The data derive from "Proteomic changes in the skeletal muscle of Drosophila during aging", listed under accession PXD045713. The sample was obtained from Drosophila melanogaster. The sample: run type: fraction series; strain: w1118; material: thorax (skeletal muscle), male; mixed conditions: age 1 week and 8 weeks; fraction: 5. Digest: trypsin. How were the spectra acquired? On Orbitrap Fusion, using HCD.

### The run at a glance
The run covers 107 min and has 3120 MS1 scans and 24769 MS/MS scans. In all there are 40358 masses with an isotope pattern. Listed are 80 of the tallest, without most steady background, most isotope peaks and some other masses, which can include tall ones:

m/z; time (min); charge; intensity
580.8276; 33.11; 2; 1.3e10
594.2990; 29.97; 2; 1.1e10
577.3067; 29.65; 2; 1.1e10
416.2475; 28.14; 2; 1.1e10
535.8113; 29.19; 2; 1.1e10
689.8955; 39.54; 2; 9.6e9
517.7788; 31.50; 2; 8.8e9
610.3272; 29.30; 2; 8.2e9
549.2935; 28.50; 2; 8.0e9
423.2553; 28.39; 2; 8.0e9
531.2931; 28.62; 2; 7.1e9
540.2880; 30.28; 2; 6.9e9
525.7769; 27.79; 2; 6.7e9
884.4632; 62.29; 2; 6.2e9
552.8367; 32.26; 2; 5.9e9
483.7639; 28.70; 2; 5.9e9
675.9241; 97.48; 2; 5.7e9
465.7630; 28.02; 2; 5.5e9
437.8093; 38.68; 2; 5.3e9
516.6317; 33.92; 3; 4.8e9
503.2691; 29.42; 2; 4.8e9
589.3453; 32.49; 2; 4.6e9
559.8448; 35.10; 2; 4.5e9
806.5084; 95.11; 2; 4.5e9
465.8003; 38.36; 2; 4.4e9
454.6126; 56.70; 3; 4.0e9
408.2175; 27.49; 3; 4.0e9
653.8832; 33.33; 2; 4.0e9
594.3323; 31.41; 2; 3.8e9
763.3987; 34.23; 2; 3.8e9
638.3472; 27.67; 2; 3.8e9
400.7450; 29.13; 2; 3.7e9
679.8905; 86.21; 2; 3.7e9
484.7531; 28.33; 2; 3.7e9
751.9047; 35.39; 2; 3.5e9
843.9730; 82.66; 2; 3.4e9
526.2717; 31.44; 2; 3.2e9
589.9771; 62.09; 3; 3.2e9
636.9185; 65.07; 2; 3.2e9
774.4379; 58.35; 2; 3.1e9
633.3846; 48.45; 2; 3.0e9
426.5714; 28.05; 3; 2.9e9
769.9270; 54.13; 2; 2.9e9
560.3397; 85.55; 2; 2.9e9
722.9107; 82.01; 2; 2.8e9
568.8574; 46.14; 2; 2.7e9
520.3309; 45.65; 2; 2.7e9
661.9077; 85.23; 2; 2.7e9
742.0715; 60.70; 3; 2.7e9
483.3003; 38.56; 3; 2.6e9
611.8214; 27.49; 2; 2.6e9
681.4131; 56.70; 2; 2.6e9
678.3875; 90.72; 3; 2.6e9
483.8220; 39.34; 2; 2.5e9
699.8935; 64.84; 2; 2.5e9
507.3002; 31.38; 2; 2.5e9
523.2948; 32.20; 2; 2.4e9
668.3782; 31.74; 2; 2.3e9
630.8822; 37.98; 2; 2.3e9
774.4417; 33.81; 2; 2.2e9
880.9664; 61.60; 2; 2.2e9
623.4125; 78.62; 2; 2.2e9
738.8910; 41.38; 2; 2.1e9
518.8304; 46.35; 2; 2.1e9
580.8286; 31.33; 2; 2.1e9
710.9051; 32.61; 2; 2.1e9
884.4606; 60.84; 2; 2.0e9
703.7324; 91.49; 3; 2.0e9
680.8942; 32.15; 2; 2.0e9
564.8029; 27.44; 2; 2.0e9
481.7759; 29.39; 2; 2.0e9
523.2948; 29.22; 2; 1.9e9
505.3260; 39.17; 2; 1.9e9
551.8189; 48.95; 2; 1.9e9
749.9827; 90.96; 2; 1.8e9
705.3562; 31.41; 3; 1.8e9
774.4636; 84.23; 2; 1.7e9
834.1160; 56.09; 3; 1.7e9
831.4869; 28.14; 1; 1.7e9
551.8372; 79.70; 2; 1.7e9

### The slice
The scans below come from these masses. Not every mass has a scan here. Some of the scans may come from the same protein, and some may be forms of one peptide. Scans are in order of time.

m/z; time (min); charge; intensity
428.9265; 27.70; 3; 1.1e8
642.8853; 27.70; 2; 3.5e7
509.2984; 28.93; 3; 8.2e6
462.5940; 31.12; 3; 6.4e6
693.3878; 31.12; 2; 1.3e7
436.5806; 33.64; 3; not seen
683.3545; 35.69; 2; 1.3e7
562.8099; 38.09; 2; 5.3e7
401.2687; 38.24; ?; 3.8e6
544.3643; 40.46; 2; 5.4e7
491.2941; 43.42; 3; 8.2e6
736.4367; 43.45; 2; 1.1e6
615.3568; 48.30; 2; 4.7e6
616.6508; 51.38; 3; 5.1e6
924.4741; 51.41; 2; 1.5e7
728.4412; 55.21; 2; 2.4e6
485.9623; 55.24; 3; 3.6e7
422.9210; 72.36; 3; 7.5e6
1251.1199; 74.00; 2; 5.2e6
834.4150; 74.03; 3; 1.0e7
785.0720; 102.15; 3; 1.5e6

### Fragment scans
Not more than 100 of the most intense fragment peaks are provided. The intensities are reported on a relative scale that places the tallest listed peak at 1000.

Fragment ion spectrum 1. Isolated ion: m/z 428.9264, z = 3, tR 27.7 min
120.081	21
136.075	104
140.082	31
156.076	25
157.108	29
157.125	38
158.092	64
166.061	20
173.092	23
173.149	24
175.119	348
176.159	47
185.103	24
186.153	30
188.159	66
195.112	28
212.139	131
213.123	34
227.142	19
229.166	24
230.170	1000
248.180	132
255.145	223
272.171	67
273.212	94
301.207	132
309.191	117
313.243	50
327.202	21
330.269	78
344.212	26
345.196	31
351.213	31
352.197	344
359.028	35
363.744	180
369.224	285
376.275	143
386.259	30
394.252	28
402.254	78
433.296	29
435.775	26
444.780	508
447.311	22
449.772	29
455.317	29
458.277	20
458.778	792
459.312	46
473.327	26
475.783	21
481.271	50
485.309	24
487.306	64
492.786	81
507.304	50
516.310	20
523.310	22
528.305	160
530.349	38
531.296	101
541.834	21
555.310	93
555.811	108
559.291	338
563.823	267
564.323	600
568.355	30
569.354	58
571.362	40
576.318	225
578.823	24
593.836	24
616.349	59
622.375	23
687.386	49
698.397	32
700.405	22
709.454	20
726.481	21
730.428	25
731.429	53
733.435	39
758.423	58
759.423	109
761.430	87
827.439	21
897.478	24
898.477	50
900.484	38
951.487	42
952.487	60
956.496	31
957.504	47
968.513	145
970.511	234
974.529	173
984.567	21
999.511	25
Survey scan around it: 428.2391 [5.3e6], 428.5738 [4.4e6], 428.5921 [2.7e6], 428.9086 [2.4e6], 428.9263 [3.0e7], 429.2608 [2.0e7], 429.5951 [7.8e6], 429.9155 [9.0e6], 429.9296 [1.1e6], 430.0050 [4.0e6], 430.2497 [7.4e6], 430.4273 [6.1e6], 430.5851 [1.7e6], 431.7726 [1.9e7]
Match: [TMT6plex]-AEEK[TMT6plex]PPR (prob. 0.99)
Fragment matches: y1-18 157.108, y1-17 158.092, y1 175.119, whole tag 230.170, y2-17 255.145, y2 272.171, a1 273.212, b1 301.207, y3-18 351.213, y3-17 352.197, y4^2+ 363.744, y3 369.224, a2 402.254, b4-18^2+ 449.772, b4^2+ 458.778, y6^2+ 492.786, b5^2+ 507.304, a3 531.296, b3 559.291, internal-EEK[TMT6plex] 616.349, y4-17 709.454, y4 726.481, y6 984.567

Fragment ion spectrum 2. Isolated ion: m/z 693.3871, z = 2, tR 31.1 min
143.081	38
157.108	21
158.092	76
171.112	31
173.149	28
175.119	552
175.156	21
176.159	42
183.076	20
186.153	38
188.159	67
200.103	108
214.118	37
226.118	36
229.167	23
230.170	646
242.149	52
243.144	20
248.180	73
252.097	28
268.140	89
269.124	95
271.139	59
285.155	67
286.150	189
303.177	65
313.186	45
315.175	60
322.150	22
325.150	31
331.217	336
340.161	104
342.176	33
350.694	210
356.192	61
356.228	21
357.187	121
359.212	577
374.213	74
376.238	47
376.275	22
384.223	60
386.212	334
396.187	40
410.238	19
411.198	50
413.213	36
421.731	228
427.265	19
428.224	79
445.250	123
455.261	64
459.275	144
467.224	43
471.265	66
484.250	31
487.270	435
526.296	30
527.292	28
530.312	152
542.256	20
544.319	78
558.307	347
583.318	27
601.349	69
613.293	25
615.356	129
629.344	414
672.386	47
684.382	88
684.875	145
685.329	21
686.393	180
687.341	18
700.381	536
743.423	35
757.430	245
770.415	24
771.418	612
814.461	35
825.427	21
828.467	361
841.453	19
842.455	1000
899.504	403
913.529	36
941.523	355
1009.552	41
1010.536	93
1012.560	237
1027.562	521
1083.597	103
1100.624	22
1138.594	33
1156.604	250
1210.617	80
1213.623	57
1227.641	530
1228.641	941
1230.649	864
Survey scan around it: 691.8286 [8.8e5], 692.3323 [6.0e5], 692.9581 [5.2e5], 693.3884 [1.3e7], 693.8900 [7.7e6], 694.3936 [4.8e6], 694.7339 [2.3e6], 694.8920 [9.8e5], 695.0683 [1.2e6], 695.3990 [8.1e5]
Match: [TMT6plex]-EQAAAAAVAAQR (prob. 0.99)
Fragment matches: internal-AA 143.081, y1-18 157.108, y1-17 158.092, internal-AV 171.112, y1 175.119, internal-QA 200.103, internal-AAA 214.118, whole tag 230.170, internal-AAV 242.149, internal-QAA 271.139, internal-AAAA 285.155, y2-17 286.150, y2 303.177, internal-AAAV 313.186, a1 331.217, internal-QAAA 342.176, y3-17 357.187, b1 359.212, y3 374.213, y4-17 428.224, y4 445.250, a2 459.275, b2 487.270, y5-17 527.292, a3 530.312, y5 544.319, b3 558.307, a4 601.349, y6 615.356, b4 629.344, a5 672.386, precursor-18^2+ 684.382, precursor-17^2+ 684.875, y7 686.393, b5 700.381, a6 743.423, y8 757.430, b6 771.418, a7 814.461, b7-17 825.427, y9 828.467, b7 842.455, y10 899.504, a8 913.529, b8 941.523, y11-17 1010.536, b9 1012.560, y11 1027.562, b10 1083.597

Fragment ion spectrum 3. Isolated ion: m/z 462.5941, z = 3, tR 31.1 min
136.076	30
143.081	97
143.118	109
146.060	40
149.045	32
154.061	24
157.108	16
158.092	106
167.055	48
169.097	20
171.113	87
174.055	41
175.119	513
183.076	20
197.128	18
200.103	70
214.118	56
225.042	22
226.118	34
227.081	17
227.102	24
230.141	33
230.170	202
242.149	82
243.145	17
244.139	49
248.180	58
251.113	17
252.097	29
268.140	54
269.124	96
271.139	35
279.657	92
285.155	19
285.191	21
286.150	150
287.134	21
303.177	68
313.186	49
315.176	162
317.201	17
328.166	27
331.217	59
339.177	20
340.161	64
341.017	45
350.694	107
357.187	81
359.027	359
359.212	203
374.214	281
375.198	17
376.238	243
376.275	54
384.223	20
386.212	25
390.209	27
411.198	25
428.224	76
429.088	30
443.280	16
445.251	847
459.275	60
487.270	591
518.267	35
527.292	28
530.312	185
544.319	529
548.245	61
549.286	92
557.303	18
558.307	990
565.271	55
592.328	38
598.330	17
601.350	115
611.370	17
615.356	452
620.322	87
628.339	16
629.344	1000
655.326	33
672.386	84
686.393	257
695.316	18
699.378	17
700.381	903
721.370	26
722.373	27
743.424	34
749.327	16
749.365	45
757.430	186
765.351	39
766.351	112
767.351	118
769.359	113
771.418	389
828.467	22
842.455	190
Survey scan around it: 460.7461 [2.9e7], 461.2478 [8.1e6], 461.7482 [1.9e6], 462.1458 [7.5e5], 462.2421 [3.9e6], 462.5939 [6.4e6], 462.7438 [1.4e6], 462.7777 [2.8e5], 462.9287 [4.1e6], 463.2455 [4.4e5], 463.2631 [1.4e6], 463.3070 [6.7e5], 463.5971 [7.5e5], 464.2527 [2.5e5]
Same neutral mass as scan 2, in a different charge state and at about the same time. Shared peaks include that scan's y2, y3, y4, y5, y6, y7, y8 and y9.
Match: [TMT6plex]-EQAAAAAVAAQR (prob. 0.99)
Fragment matches: internal-AA 143.081, internal-AV-28 143.118, y1-18 157.108, y1-17 158.092, internal-AV 171.113, y1 175.119, internal-QA 200.103, internal-AAA 214.118, whole tag 230.170, internal-AAV 242.149, internal-QAA 271.139, internal-AAAA 285.155, y2-17 286.150, y2 303.177, internal-AAAV 313.186, a1 331.217, y3-17 357.187, b1 359.212, y3 374.214, y4-17 428.224, y4 445.251, a2 459.275, b2 487.270, y5-17 527.292, a3 530.312, y5 544.319, b3 558.307, y6-17 598.330, a4 601.350, y6 615.356, b4 629.344, a5 672.386, y7 686.393, b5 700.381, a6 743.424, y8 757.430, b6 771.418, y9 828.467, b7 842.455

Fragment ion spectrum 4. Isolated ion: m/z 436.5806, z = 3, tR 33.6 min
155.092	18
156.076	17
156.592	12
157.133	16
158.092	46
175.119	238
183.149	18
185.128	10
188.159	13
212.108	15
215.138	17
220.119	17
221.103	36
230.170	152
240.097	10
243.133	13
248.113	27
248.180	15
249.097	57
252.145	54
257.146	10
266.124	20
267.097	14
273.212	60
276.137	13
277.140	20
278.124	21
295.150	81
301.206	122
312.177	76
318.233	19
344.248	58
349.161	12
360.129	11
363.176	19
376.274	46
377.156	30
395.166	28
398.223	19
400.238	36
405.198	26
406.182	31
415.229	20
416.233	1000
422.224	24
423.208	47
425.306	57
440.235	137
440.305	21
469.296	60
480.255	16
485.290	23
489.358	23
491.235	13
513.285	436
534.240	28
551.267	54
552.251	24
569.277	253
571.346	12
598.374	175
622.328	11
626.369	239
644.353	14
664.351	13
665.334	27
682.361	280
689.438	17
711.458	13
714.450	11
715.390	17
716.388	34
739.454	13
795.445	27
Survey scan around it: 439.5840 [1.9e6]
Match: [TMT6plex]-ADPLLEQHR (prob. 0.99)
Fragment matches: y2^2+ 156.592, y1-17 158.092, y1 175.119, y3-17^2+ 212.108, internal-LE-28 215.138, whole tag 230.170, internal-LE 243.133, internal-QH 266.124, a1 273.212, y4-18^2+ 276.137, y2-17 295.150, b1 301.206, y2 312.177, internal-EQH-18 377.156, internal-EQH 395.166, y6^2+ 398.223, b2 416.233, y3-18 422.224, y3-17 423.208, y3 440.235, a3 485.290, b3 513.285, y4-18 551.267, y4-17 552.251, y4 569.277, a4 598.374, b4 626.369, y5-18 664.351, y5-17 665.334, y5 682.361, a5 711.458, b5 739.454, y6 795.445

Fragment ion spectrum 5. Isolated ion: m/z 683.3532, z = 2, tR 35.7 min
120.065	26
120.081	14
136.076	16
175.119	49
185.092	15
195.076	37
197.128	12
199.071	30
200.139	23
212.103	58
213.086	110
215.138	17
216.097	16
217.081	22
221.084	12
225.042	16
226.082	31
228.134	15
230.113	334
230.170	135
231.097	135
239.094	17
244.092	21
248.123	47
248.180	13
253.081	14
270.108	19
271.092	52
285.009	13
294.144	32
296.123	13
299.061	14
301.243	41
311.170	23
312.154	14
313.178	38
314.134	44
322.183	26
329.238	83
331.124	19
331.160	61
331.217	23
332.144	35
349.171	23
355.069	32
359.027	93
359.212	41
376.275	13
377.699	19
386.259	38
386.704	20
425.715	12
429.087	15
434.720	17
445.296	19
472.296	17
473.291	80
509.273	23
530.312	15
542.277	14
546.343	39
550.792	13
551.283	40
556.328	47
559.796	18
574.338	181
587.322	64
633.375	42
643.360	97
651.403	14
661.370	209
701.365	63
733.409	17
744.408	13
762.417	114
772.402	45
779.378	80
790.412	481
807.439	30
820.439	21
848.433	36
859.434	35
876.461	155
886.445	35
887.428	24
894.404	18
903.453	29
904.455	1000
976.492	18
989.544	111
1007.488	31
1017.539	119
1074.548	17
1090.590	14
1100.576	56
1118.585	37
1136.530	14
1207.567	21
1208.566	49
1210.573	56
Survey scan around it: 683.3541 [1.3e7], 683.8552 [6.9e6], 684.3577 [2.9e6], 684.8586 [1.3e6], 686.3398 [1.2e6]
Match: [TMT6plex]-ELDNFQSQR (prob. 0.90)
Fragment matches: immonium F 120.081, y1 175.119, whole tag 230.170, a1 331.217, b1 359.212, b2 472.296, b3 587.322, b4 701.365, y6 779.378, a5 820.439, b5 848.433, y7 894.404, b6 976.492, y8 1007.488

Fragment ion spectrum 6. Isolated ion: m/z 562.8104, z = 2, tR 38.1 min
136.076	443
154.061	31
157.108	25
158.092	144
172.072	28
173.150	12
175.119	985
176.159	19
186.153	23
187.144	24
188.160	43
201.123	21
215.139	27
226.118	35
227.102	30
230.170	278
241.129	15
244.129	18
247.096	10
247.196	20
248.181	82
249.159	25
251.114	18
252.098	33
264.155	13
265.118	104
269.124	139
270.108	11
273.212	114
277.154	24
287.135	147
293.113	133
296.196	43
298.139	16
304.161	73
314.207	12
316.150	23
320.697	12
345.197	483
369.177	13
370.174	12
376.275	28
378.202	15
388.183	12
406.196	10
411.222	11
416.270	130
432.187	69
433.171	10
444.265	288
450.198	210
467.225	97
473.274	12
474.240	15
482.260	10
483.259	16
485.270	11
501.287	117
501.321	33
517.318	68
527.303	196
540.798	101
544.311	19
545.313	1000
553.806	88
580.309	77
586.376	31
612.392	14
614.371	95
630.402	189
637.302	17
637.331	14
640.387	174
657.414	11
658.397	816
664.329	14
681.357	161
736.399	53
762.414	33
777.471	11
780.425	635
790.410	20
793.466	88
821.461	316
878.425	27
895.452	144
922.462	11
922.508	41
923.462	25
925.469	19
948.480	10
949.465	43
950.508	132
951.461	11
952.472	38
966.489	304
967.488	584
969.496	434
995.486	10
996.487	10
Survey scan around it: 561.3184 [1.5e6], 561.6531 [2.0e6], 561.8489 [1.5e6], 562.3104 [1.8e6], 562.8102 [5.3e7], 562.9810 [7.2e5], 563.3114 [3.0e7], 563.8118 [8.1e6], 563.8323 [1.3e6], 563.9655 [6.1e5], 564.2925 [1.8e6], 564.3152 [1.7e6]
Match: [TMT6plex]-DVTIYER (prob. 0.99)
Fragment matches: immonium Y 136.076, y1-18 157.108, y1-17 158.092, y1 175.119, internal-TI-28 187.144, internal-VT 201.123, internal-TI 215.139, whole tag 230.170, internal-IY-28 249.159, internal-YE-28 265.118, internal-IY 277.154, y2-17 287.135, internal-YE 293.113, internal-VTI-18 296.196, y2 304.161, internal-VTI 314.207, b1 345.197, internal-TIY 378.202, internal-IYE-18 388.183, internal-IYE 406.196, a2 416.270, b2 444.265, y3-17 450.198, y3 467.225, a3 517.318, b3-18 527.303, b3 545.313, precursor-18^2+ 553.806, y4 580.309, a4 630.402, b4-18 640.387, b4 658.397, y5-17 664.329, y5 681.357, y6-18 762.414, y6 780.425, a5 793.466, b5 821.461, a6 922.508, b6 950.508

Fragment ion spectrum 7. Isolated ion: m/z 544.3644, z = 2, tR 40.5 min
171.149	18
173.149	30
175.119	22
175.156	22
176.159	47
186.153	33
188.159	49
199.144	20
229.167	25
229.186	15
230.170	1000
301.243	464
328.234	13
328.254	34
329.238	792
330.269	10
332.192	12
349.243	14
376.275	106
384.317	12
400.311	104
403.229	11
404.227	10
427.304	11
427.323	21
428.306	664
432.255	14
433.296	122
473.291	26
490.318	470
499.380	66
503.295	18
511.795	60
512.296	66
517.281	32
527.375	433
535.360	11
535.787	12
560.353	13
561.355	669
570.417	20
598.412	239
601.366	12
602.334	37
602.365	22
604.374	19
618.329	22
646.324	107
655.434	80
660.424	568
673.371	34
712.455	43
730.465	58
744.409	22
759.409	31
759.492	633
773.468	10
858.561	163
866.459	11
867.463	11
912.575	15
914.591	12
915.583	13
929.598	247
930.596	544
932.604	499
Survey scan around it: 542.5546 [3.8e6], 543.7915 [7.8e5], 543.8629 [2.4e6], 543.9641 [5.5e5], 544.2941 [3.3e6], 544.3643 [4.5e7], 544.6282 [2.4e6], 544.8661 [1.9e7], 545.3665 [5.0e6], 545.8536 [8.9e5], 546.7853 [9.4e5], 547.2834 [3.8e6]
Match: [TMT6plex]-VVVAGGK[TMT6plex] (prob. 0.99)
Fragment matches: internal-VV-28 171.149, internal-VV 199.144, whole tag 230.170, a1 301.243, b1 329.238, y1 376.275, a2 400.311, b2 428.306, y2 433.296, y3-17 473.291, y3 490.318, a3 499.380, b3 527.375, precursor-18^2+ 535.360, y4 561.355, a4 570.417, b4 598.412, b5 655.434, y5 660.424, b6 712.455, y6 759.492

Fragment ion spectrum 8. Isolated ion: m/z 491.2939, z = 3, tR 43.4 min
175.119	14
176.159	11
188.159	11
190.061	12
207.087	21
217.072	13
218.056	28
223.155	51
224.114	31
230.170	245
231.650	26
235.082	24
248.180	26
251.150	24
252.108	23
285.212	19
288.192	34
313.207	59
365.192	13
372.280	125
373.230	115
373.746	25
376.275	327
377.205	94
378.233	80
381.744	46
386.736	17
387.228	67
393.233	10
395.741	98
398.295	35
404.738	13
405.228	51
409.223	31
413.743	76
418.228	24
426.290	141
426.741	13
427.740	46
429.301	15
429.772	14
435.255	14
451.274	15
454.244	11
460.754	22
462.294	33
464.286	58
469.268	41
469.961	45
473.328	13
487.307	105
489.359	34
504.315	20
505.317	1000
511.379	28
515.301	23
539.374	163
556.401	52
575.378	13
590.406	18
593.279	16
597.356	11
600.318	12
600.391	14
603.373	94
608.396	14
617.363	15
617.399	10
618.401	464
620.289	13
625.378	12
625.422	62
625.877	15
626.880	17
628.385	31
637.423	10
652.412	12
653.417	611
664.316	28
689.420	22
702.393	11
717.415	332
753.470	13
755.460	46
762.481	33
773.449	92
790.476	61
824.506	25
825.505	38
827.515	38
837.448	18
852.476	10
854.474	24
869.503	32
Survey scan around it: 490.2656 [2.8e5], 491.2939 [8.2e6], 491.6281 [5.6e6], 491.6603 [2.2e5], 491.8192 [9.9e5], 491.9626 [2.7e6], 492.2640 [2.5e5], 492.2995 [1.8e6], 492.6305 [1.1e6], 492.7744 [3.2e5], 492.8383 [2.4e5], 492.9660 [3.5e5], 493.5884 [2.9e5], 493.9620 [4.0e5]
Match: [TMT6plex]-M[Oxidation]IINHIEK[TMT6plex] (prob. 0.99)
Fragment matches: internal-HI-28 223.155, internal-NH-28 224.114, whole tag 230.170, internal-HI 251.150, internal-NH 252.108, internal-INH 365.192, y1 376.275, b1 377.205, y4^2+ 378.233, b2-64 426.290, y5-17^2+ 426.741, b5^2+ 427.740, y5^2+ 435.255, a2 462.294, precursor-64^3+ 469.961, y2-18 487.307, y2 505.317, b3-64 539.374, a3 575.378, y3-18 600.391, b3 603.373, y3 618.401, b4-64 653.417, a4 689.420, b4 717.415, y4 755.460, b5-64 790.476, b5-17 837.448, y5-17 852.476, b5 854.474, y5 869.503

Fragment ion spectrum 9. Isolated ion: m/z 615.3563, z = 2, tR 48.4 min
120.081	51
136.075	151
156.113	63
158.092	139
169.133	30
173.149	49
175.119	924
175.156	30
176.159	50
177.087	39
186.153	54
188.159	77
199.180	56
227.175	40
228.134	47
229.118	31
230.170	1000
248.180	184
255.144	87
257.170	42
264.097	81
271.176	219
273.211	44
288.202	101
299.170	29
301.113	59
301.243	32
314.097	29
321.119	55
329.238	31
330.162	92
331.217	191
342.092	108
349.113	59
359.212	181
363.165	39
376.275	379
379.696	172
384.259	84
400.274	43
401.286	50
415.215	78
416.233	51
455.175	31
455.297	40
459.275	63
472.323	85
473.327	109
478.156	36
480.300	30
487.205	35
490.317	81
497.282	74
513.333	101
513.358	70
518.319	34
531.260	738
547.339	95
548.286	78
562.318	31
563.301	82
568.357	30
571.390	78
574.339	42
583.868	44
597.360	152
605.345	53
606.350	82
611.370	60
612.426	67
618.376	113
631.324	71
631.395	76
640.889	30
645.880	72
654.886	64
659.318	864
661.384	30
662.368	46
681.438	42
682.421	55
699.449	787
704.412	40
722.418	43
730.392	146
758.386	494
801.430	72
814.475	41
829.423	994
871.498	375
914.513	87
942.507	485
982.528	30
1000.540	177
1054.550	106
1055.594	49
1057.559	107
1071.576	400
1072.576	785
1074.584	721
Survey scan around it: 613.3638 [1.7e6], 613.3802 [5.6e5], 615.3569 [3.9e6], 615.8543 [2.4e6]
Match: [TMT6plex]-EGDQVALLR (prob. 0.99)
Fragment matches: y1-17 158.092, y1 175.119, internal-LL-28 199.180, internal-LL 227.175, internal-QV 228.134, whole tag 230.170, y2-17 271.176, y2 288.202, internal-QVA 299.170, internal-GDQ 301.113, a1 331.217, b1 359.212, y3-17 384.259, y3 401.286, b2 416.233, y4-17 455.297, y4 472.323, b3 531.260, y5 571.390, precursor-18^2+ 606.350, a4 631.324, b4 659.318, y6-17 682.421, y6 699.449, a5 730.392, b5 758.386, a6 801.430, y7 814.475, b6 829.423, y8 871.498, a7 914.513, b7 942.507, b8 1055.594

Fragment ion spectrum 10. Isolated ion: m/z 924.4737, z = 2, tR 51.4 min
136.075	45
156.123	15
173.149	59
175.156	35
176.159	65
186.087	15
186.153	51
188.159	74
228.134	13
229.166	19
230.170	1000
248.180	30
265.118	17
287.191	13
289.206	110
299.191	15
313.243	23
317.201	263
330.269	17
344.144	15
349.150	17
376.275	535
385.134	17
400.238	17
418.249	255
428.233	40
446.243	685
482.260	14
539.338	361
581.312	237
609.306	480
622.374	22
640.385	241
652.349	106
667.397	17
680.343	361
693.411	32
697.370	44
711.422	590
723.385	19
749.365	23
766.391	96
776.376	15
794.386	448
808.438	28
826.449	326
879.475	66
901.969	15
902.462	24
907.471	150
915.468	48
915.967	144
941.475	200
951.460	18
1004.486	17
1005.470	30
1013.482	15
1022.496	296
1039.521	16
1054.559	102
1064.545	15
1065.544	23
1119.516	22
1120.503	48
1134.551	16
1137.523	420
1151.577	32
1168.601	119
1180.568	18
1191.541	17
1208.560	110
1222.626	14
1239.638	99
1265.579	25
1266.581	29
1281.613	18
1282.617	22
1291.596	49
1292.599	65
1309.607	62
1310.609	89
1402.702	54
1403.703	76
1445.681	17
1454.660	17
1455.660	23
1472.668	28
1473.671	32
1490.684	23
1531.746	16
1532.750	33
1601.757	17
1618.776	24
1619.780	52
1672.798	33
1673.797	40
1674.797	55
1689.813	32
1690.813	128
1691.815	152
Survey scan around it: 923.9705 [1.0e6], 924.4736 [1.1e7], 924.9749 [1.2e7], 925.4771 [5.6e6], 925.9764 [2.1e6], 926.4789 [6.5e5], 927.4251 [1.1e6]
Match: [TMT6plex]-SEYANLDDATYK[TMT6plex] (prob. 0.99)
Fragment matches: immonium Y 136.075, internal-AN 186.087, internal-NL 228.134, whole tag 230.170, internal-TY 265.118, a1 289.206, b1 317.201, internal-LDD 344.144, internal-YAN 349.150, y1 376.275, a2 418.249, b2-18 428.233, b2 446.243, y2 539.338, a3 581.312, b3 609.306, y3-18 622.374, y3 640.385, a4 652.349, b4 680.343, y4-18 693.411, y4 711.422, a5 766.391, b5-18 776.376, b5 794.386, y5-18 808.438, y5 826.449, a6 879.475, b6 907.471, precursor-18^2+ 915.468, precursor-17^2+ 915.967, y6 941.475, b7-18 1004.486, b7-17 1005.470, b7 1022.496, y7 1054.559, b8-18 1119.516, b8-17 1120.503, b8 1137.523, y8-17 1151.577, y8 1168.601, a9 1180.568, b9-17 1191.541, b9 1208.560, y9 1239.638, a10 1281.613, a10 isotope 1282.617, b10-18 1291.596, b10-18 isotope 1292.599, b10 1309.607, b10 isotope 1310.609, y10 1402.702, y10 isotope 1403.703, b11-18 1454.660, b11-18 isotope 1455.660, b11 1472.668, b11 isotope 1473.671, y11 1531.746

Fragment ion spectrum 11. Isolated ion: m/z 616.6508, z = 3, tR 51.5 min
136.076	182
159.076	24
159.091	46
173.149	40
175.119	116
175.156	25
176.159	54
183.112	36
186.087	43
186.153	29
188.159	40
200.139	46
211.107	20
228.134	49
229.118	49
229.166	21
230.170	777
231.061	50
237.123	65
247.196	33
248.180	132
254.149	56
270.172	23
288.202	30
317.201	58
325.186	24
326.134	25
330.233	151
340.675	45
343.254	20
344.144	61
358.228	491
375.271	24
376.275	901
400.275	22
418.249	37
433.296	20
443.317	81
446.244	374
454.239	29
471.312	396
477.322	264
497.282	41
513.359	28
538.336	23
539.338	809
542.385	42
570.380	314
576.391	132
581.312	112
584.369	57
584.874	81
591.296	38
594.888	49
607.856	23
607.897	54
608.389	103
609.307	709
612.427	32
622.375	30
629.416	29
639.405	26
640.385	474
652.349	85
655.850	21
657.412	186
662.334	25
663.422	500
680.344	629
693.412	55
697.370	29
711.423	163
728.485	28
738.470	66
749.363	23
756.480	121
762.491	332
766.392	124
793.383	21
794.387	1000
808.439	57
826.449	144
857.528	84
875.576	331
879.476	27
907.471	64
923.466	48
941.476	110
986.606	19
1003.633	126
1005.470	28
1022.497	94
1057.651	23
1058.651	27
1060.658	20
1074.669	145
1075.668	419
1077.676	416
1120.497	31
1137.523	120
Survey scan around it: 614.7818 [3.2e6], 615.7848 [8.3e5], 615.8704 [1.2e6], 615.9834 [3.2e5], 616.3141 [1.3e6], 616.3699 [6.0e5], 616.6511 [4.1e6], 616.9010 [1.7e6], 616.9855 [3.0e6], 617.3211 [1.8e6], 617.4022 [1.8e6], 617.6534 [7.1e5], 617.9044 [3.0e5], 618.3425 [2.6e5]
The same neutral mass as scan 10, at another charge and at about the same time. Recurring here: that scan's b7, b8, y1, y2, y3, y4, y5 and y6.
Match: [TMT6plex]-SEYANLDDATYK[TMT6plex] (prob. 0.99)
Fragment matches: immonium Y 136.076, internal-AN 186.087, internal-NL-28 200.139, internal-NL 228.134, internal-LD 229.118, whole tag 230.170, internal-DD 231.061, y2^2+ 270.172, b1 317.201, internal-LDD 344.144, y1 376.275, a2 418.249, b2 446.244, y2 539.338, a3 581.312, b3-18 591.296, b3 609.307, y3-18 622.375, y3 640.385, a4 652.349, b4-18 662.334, b4 680.344, y4-18 693.412, y4 711.423, a5 766.392, b5 794.387, y5-18 808.439, y5 826.449, a6 879.476, b6 907.471, y6-18 923.466, y6 941.476, b7-17 1005.470, b7 1022.497, b8-17 1120.497, b8 1137.523
Looks chimeric with: [TMT6plex]-QLVSVTK[TMT6plex]/2 at m/z 616.90, with b2 471.312, y2 477.322, b3 570.380, y3 576.391, b4 657.412, y4 663.422, b5 756.480, y5 762.491, b6 857.528, y6 875.576

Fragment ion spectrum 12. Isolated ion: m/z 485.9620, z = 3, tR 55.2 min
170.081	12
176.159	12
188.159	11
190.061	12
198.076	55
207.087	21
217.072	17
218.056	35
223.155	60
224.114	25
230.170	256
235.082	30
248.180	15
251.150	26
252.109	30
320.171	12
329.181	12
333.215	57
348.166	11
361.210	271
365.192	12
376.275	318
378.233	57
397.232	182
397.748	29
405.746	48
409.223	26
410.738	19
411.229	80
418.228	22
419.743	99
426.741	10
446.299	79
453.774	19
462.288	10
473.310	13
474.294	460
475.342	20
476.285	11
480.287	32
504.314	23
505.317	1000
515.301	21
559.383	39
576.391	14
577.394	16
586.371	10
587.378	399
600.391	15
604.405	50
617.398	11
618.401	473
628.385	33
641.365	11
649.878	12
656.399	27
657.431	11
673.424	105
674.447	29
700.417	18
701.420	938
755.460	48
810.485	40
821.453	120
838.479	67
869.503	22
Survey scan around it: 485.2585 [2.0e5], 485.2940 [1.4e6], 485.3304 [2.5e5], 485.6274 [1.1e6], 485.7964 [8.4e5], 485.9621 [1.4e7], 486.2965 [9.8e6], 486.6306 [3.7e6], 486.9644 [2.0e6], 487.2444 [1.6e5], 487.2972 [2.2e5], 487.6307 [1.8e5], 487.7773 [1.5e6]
Compared with scan 8, the neutral mass is about 16.00 Da lighter. Recurring here: scan 8's y1, y2, y3, y4, y4^2+ and y5. Shifted by that mass, divided by the ion's charge: scan 8's b1 to 361.210, b3 to 587.378, b4 to 701.420, b5 to 838.479, b5^2+ to 419.743.
Match: [TMT6plex]-MIINHIEK[TMT6plex] (prob. 0.99)
Fragment matches: internal-HI-28 223.155, internal-NH-28 224.114, whole tag 230.170, internal-HI 251.150, internal-NH 252.109, a1 333.215, b1 361.210, internal-INH 365.192, y1 376.275, y4^2+ 378.233, b5-18^2+ 410.738, b5-17^2+ 411.229, b5^2+ 419.743, y5-17^2+ 426.741, a2 446.299, b2 474.294, b6^2+ 476.285, precursor-17^3+ 480.287, y2 505.317, a3 559.383, b3 587.378, y3-18 600.391, y3 618.401, a4 673.424, b4 701.420, y4 755.460, a5 810.485, b5-17 821.453, b5 838.479, y5 869.503

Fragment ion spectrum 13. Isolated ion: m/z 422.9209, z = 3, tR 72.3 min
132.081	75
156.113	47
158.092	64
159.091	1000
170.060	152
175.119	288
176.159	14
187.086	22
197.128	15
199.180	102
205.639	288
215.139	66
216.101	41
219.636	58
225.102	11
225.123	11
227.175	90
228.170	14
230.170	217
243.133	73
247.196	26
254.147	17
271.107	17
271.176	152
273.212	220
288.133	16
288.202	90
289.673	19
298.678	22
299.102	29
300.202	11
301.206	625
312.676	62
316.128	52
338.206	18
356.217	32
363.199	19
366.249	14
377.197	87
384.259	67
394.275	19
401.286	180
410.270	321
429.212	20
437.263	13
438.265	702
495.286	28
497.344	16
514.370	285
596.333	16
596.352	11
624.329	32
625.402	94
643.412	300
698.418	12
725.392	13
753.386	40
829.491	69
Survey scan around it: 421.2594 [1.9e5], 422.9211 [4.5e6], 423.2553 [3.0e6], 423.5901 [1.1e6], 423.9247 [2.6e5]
Match: [TMT6plex]-AHWEILLR (prob. 0.99)
Fragment matches: y1-17 158.092, immonium W 159.091, y1 175.119, internal-IL-28 199.180, internal-EI-28 215.139, b2^2+ 219.636, internal-EI-18 225.123, internal-IL 227.175, whole tag 230.170, internal-EI 243.133, y2-17 271.176, a1 273.212, internal-WE-28 288.133, y2 288.202, b1 301.206, b3^2+ 312.676, internal-WE 316.128, internal-EIL-18 338.206, internal-EIL 356.217, b4^2+ 377.197, y3-17 384.259, y3 401.286, a2 410.270, internal-WEI 429.212, b2 438.265, y4-17 497.344, y4 514.370, a3 596.352, y5-18 625.402, y5 643.412, a4 725.392, b4 753.386, y6 829.491

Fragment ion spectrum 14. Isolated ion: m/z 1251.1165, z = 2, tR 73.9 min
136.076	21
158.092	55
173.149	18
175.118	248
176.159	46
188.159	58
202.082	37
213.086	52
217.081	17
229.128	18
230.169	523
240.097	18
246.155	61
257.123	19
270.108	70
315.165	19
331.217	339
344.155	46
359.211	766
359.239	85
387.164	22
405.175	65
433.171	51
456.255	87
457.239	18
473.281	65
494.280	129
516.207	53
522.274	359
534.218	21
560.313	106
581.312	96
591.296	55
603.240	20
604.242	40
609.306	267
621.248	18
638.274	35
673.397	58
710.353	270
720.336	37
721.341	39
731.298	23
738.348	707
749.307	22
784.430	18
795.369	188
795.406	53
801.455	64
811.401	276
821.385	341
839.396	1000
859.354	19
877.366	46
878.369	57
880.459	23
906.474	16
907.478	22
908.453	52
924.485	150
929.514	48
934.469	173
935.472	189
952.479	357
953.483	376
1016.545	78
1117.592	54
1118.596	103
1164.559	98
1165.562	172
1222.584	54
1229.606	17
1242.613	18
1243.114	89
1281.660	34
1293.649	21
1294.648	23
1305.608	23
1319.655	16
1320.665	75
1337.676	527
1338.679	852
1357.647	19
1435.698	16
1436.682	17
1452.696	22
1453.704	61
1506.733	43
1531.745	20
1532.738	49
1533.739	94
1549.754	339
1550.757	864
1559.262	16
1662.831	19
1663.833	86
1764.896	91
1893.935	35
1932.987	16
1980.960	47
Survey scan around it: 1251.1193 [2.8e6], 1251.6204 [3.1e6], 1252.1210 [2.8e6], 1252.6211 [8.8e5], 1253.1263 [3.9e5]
Match: [TMT6plex]-EYSETIPDGYTSQQLSNLAR (prob. 0.99)
Fragment matches: immonium Y 136.076, y1-17 158.092, y1 175.118, internal-SN 202.082, internal-PD 213.086, internal-SE 217.081, y2-17 229.128, whole tag 230.169, y2 246.155, internal-QQ 257.123, internal-PDG 270.108, internal-LSN 315.165, a1 331.217, internal-SQQ 344.155, b1 359.211, y3 359.239, internal-PDGY 433.171, y4-17 456.255, internal-SQQL 457.239, y4 473.281, a2 494.280, b2 522.274, internal-PDGYT 534.218, y5 560.313, a3 581.312, b3-18 591.296, b3 609.306, internal-PDGYTS 621.248, y6 673.397, a4 710.353, b4-18 720.336, b4 738.348, y7-17 784.430, y7 801.455, a5 811.401, b5-18 821.385, b5 839.396, a6 924.485, y8 929.514, b6-18 934.469, b6-18 isotope 935.472, b6 952.479, b6 isotope 953.483, y9 1016.545, y10 1117.592, b8 1164.559, precursor-17^2+ 1242.613, y12-18 1319.655, y12 1337.676, y12 isotope 1338.679, y13 1452.696, y14-18 1531.745, y14-17 1532.738, y14 1549.754, y15 1662.831

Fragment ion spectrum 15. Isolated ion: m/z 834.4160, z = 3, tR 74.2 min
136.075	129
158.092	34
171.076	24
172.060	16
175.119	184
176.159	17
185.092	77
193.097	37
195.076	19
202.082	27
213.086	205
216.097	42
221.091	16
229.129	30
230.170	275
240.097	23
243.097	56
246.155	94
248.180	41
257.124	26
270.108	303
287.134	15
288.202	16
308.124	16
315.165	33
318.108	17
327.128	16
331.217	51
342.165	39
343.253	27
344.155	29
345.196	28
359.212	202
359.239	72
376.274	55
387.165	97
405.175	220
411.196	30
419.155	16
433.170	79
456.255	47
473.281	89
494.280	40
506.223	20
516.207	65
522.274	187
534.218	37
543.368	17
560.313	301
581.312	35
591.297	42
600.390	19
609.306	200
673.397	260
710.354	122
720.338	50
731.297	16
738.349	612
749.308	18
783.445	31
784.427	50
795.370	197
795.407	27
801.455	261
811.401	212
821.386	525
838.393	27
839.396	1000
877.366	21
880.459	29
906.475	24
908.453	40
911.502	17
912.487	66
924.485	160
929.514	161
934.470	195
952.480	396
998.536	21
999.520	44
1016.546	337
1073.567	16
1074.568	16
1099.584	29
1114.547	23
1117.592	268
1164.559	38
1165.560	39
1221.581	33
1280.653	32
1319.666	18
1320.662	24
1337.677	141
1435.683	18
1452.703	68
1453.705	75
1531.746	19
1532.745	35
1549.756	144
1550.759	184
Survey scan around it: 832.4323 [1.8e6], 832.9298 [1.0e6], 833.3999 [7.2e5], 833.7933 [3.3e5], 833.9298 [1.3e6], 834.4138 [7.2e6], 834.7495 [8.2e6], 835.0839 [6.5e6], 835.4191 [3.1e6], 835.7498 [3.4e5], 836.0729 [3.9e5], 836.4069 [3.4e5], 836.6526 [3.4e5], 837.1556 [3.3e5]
The same neutral mass as scan 14, in a different charge state and at about the same time. The peaks in common include scan 14's y6, y7, y8, y9, y10, y12, y13 and y14.
Match: [TMT6plex]-EYSETIPDGYTSQQLSNLAR (prob. 0.99)
Fragment matches: immonium Y 136.075, y1-17 158.092, y1 175.119, internal-PD-28 185.092, internal-GY-28 193.097, internal-SN 202.082, internal-PD 213.086, internal-SQ 216.097, internal-GY 221.091, y2-17 229.129, whole tag 230.170, y2 246.155, internal-QQ 257.124, internal-PDG 270.108, internal-LSN 315.165, a1 331.217, internal-SQQ 344.155, b1 359.212, y3 359.239, internal-PDGY 433.170, y4-17 456.255, y4 473.281, a2 494.280, b2 522.274, internal-PDGYT 534.218, y5 560.313, a3 581.312, b3-18 591.297, b3 609.306, y6 673.397, a4 710.354, b4-18 720.338, b4 738.349, y7-18 783.445, y7-17 784.427, y7 801.455, a5 811.401, b5-18 821.386, b5 839.396, y8-18 911.502, y8-17 912.487, a6 924.485, y8 929.514, b6-18 934.470, b6 952.480, y9-18 998.536, y9-17 999.520, y9 1016.546, y10-18 1099.584, y10 1117.592, b8 1164.559, b8 isotope 1165.560, b9 1221.581, y11 1280.653, y12-18 1319.666, y12-18 isotope 1320.662, y12 1337.677, y13-17 1435.683, y13 1452.703, y13 isotope 1453.705, y14-18 1531.746, y14-18 isotope 1532.745, y14 1549.756, y14 isotope 1550.759

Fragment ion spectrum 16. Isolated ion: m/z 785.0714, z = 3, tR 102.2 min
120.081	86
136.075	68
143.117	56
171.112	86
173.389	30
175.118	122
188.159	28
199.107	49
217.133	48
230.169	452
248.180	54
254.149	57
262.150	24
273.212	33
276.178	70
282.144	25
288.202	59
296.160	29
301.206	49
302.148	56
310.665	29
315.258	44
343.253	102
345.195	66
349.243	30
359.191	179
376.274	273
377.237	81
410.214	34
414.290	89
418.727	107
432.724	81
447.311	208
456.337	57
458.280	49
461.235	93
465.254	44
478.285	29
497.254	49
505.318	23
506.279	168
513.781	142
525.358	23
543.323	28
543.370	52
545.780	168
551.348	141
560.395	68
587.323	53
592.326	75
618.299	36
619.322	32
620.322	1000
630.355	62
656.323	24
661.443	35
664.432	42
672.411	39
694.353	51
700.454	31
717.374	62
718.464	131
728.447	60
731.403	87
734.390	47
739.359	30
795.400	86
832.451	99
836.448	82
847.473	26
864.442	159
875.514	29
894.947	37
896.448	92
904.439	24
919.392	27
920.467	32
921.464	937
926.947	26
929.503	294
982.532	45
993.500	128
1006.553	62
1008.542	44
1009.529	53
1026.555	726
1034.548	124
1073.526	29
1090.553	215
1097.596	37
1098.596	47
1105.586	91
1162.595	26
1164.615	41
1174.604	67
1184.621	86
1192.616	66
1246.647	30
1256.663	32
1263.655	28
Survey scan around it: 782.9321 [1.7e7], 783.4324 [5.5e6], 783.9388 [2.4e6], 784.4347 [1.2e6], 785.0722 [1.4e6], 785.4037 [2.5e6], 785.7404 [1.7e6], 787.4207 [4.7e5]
Match: [TMT6plex]-FENPFGLASAPPTTSTAM[Oxidation]IR (prob. 0.99)
Fragment matches: immonium F 120.081, internal-GL-28 143.117, internal-GL 171.112, y1 175.118, internal-PT 199.107, whole tag 230.169, y2 288.202, internal-PPT 296.160, internal-PFG 302.148, a1 349.243, b1 377.237, y9-64^2+ 465.254, a2 478.285, y9^2+ 497.254, b2 506.279, y10-64^2+ 513.781, y5-64 543.323, y10^2+ 545.780, a3 592.326, b3 620.322, y6-64 630.355, y6 694.353, b4 717.374, y7-64 731.403, y7 795.400, y8-64 832.451, a5 836.448, b5 864.442, y8 896.448, b6-17 904.439, b6 921.464, y9-64 929.503, y9 993.500, a7 1006.553, y10-64 1026.555, b7 1034.548, y10-17 1073.526, y10 1090.553, y11-64 1097.596, y11-64 isotope 1098.596, b8 1105.586, a9 1164.615, b9-18 1174.604, y12-64 1184.621, b9 1192.616, b10 1263.655

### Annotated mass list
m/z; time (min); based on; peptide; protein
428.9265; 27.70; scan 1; [TMT6plex]-AEEK[TMT6plex]PPR; NitFhit
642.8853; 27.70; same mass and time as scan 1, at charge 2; [TMT6plex]-AEEK[TMT6plex]PPR; NitFhit
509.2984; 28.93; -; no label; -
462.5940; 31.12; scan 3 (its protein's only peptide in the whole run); [TMT6plex]-EQAAAAAVAAQR; nocte (rests on one peptide)
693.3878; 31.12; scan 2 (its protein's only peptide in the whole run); [TMT6plex]-EQAAAAAVAAQR; nocte (rests on one peptide)
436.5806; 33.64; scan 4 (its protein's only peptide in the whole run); [TMT6plex]-ADPLLEQHR; Brr2 (rests on one peptide)
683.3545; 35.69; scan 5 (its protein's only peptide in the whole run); [TMT6plex]-ELDNFQSQR; Uncharacterized protein (Q9VAU5) (rests on one peptide)
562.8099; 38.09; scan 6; [TMT6plex]-DVTIYER; su(r)
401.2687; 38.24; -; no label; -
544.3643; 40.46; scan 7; [TMT6plex]-VVVAGGK[TMT6plex]; CCT8
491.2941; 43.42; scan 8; [TMT6plex]-M[Oxidation]IINHIEK[TMT6plex]; CCT8
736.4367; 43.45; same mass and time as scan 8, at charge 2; [TMT6plex]-M[Oxidation]IINHIEK[TMT6plex]; CCT8
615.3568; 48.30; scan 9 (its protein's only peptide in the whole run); [TMT6plex]-EGDQVALLR; La2 (rests on one peptide)
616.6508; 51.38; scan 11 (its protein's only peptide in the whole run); [TMT6plex]-SEYANLDDATYK[TMT6plex]; GH24926p (C1C591) (rests on one peptide)
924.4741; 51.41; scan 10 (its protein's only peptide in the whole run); [TMT6plex]-SEYANLDDATYK[TMT6plex]; GH24926p (C1C591) (rests on one peptide)
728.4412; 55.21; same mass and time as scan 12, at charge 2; [TMT6plex]-MIINHIEK[TMT6plex]; CCT8
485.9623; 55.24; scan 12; [TMT6plex]-MIINHIEK[TMT6plex]; CCT8
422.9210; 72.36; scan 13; [TMT6plex]-AHWEILLR; NitFhit
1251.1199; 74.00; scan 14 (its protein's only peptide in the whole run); [TMT6plex]-EYSETIPDGYTSQQLSNLAR; omega-amidase (Q9VHE4) (rests on one peptide)
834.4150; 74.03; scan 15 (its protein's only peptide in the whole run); [TMT6plex]-EYSETIPDGYTSQQLSNLAR; omega-amidase (Q9VHE4) (rests on one peptide)
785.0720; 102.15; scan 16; [TMT6plex]-FENPFGLASAPPTTSTAM[Oxidation]IR; su(r)

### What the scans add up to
- Scans 1 and 13: 2 peptides of Nitrilase and fragile histidine triad fusion protein NitFhit (NitFhit, O76464). These scans cover residues 216-223 and 434-440 of its 460 residues.
- Scans 6 and 16: 2 peptides of Dihydropyrimidine dehydrogenase [NADP(+)] (su(r), Q4TWT4). These scans cover residues 210-216 and 537-556 of its 1031 residues.
- Scans 7, 8 and 12: 2 peptides of T-complex protein 1 subunit theta (CCT8, Q7K3J0). These scans cover residues 55-62 and 290-296 of its 546 residues.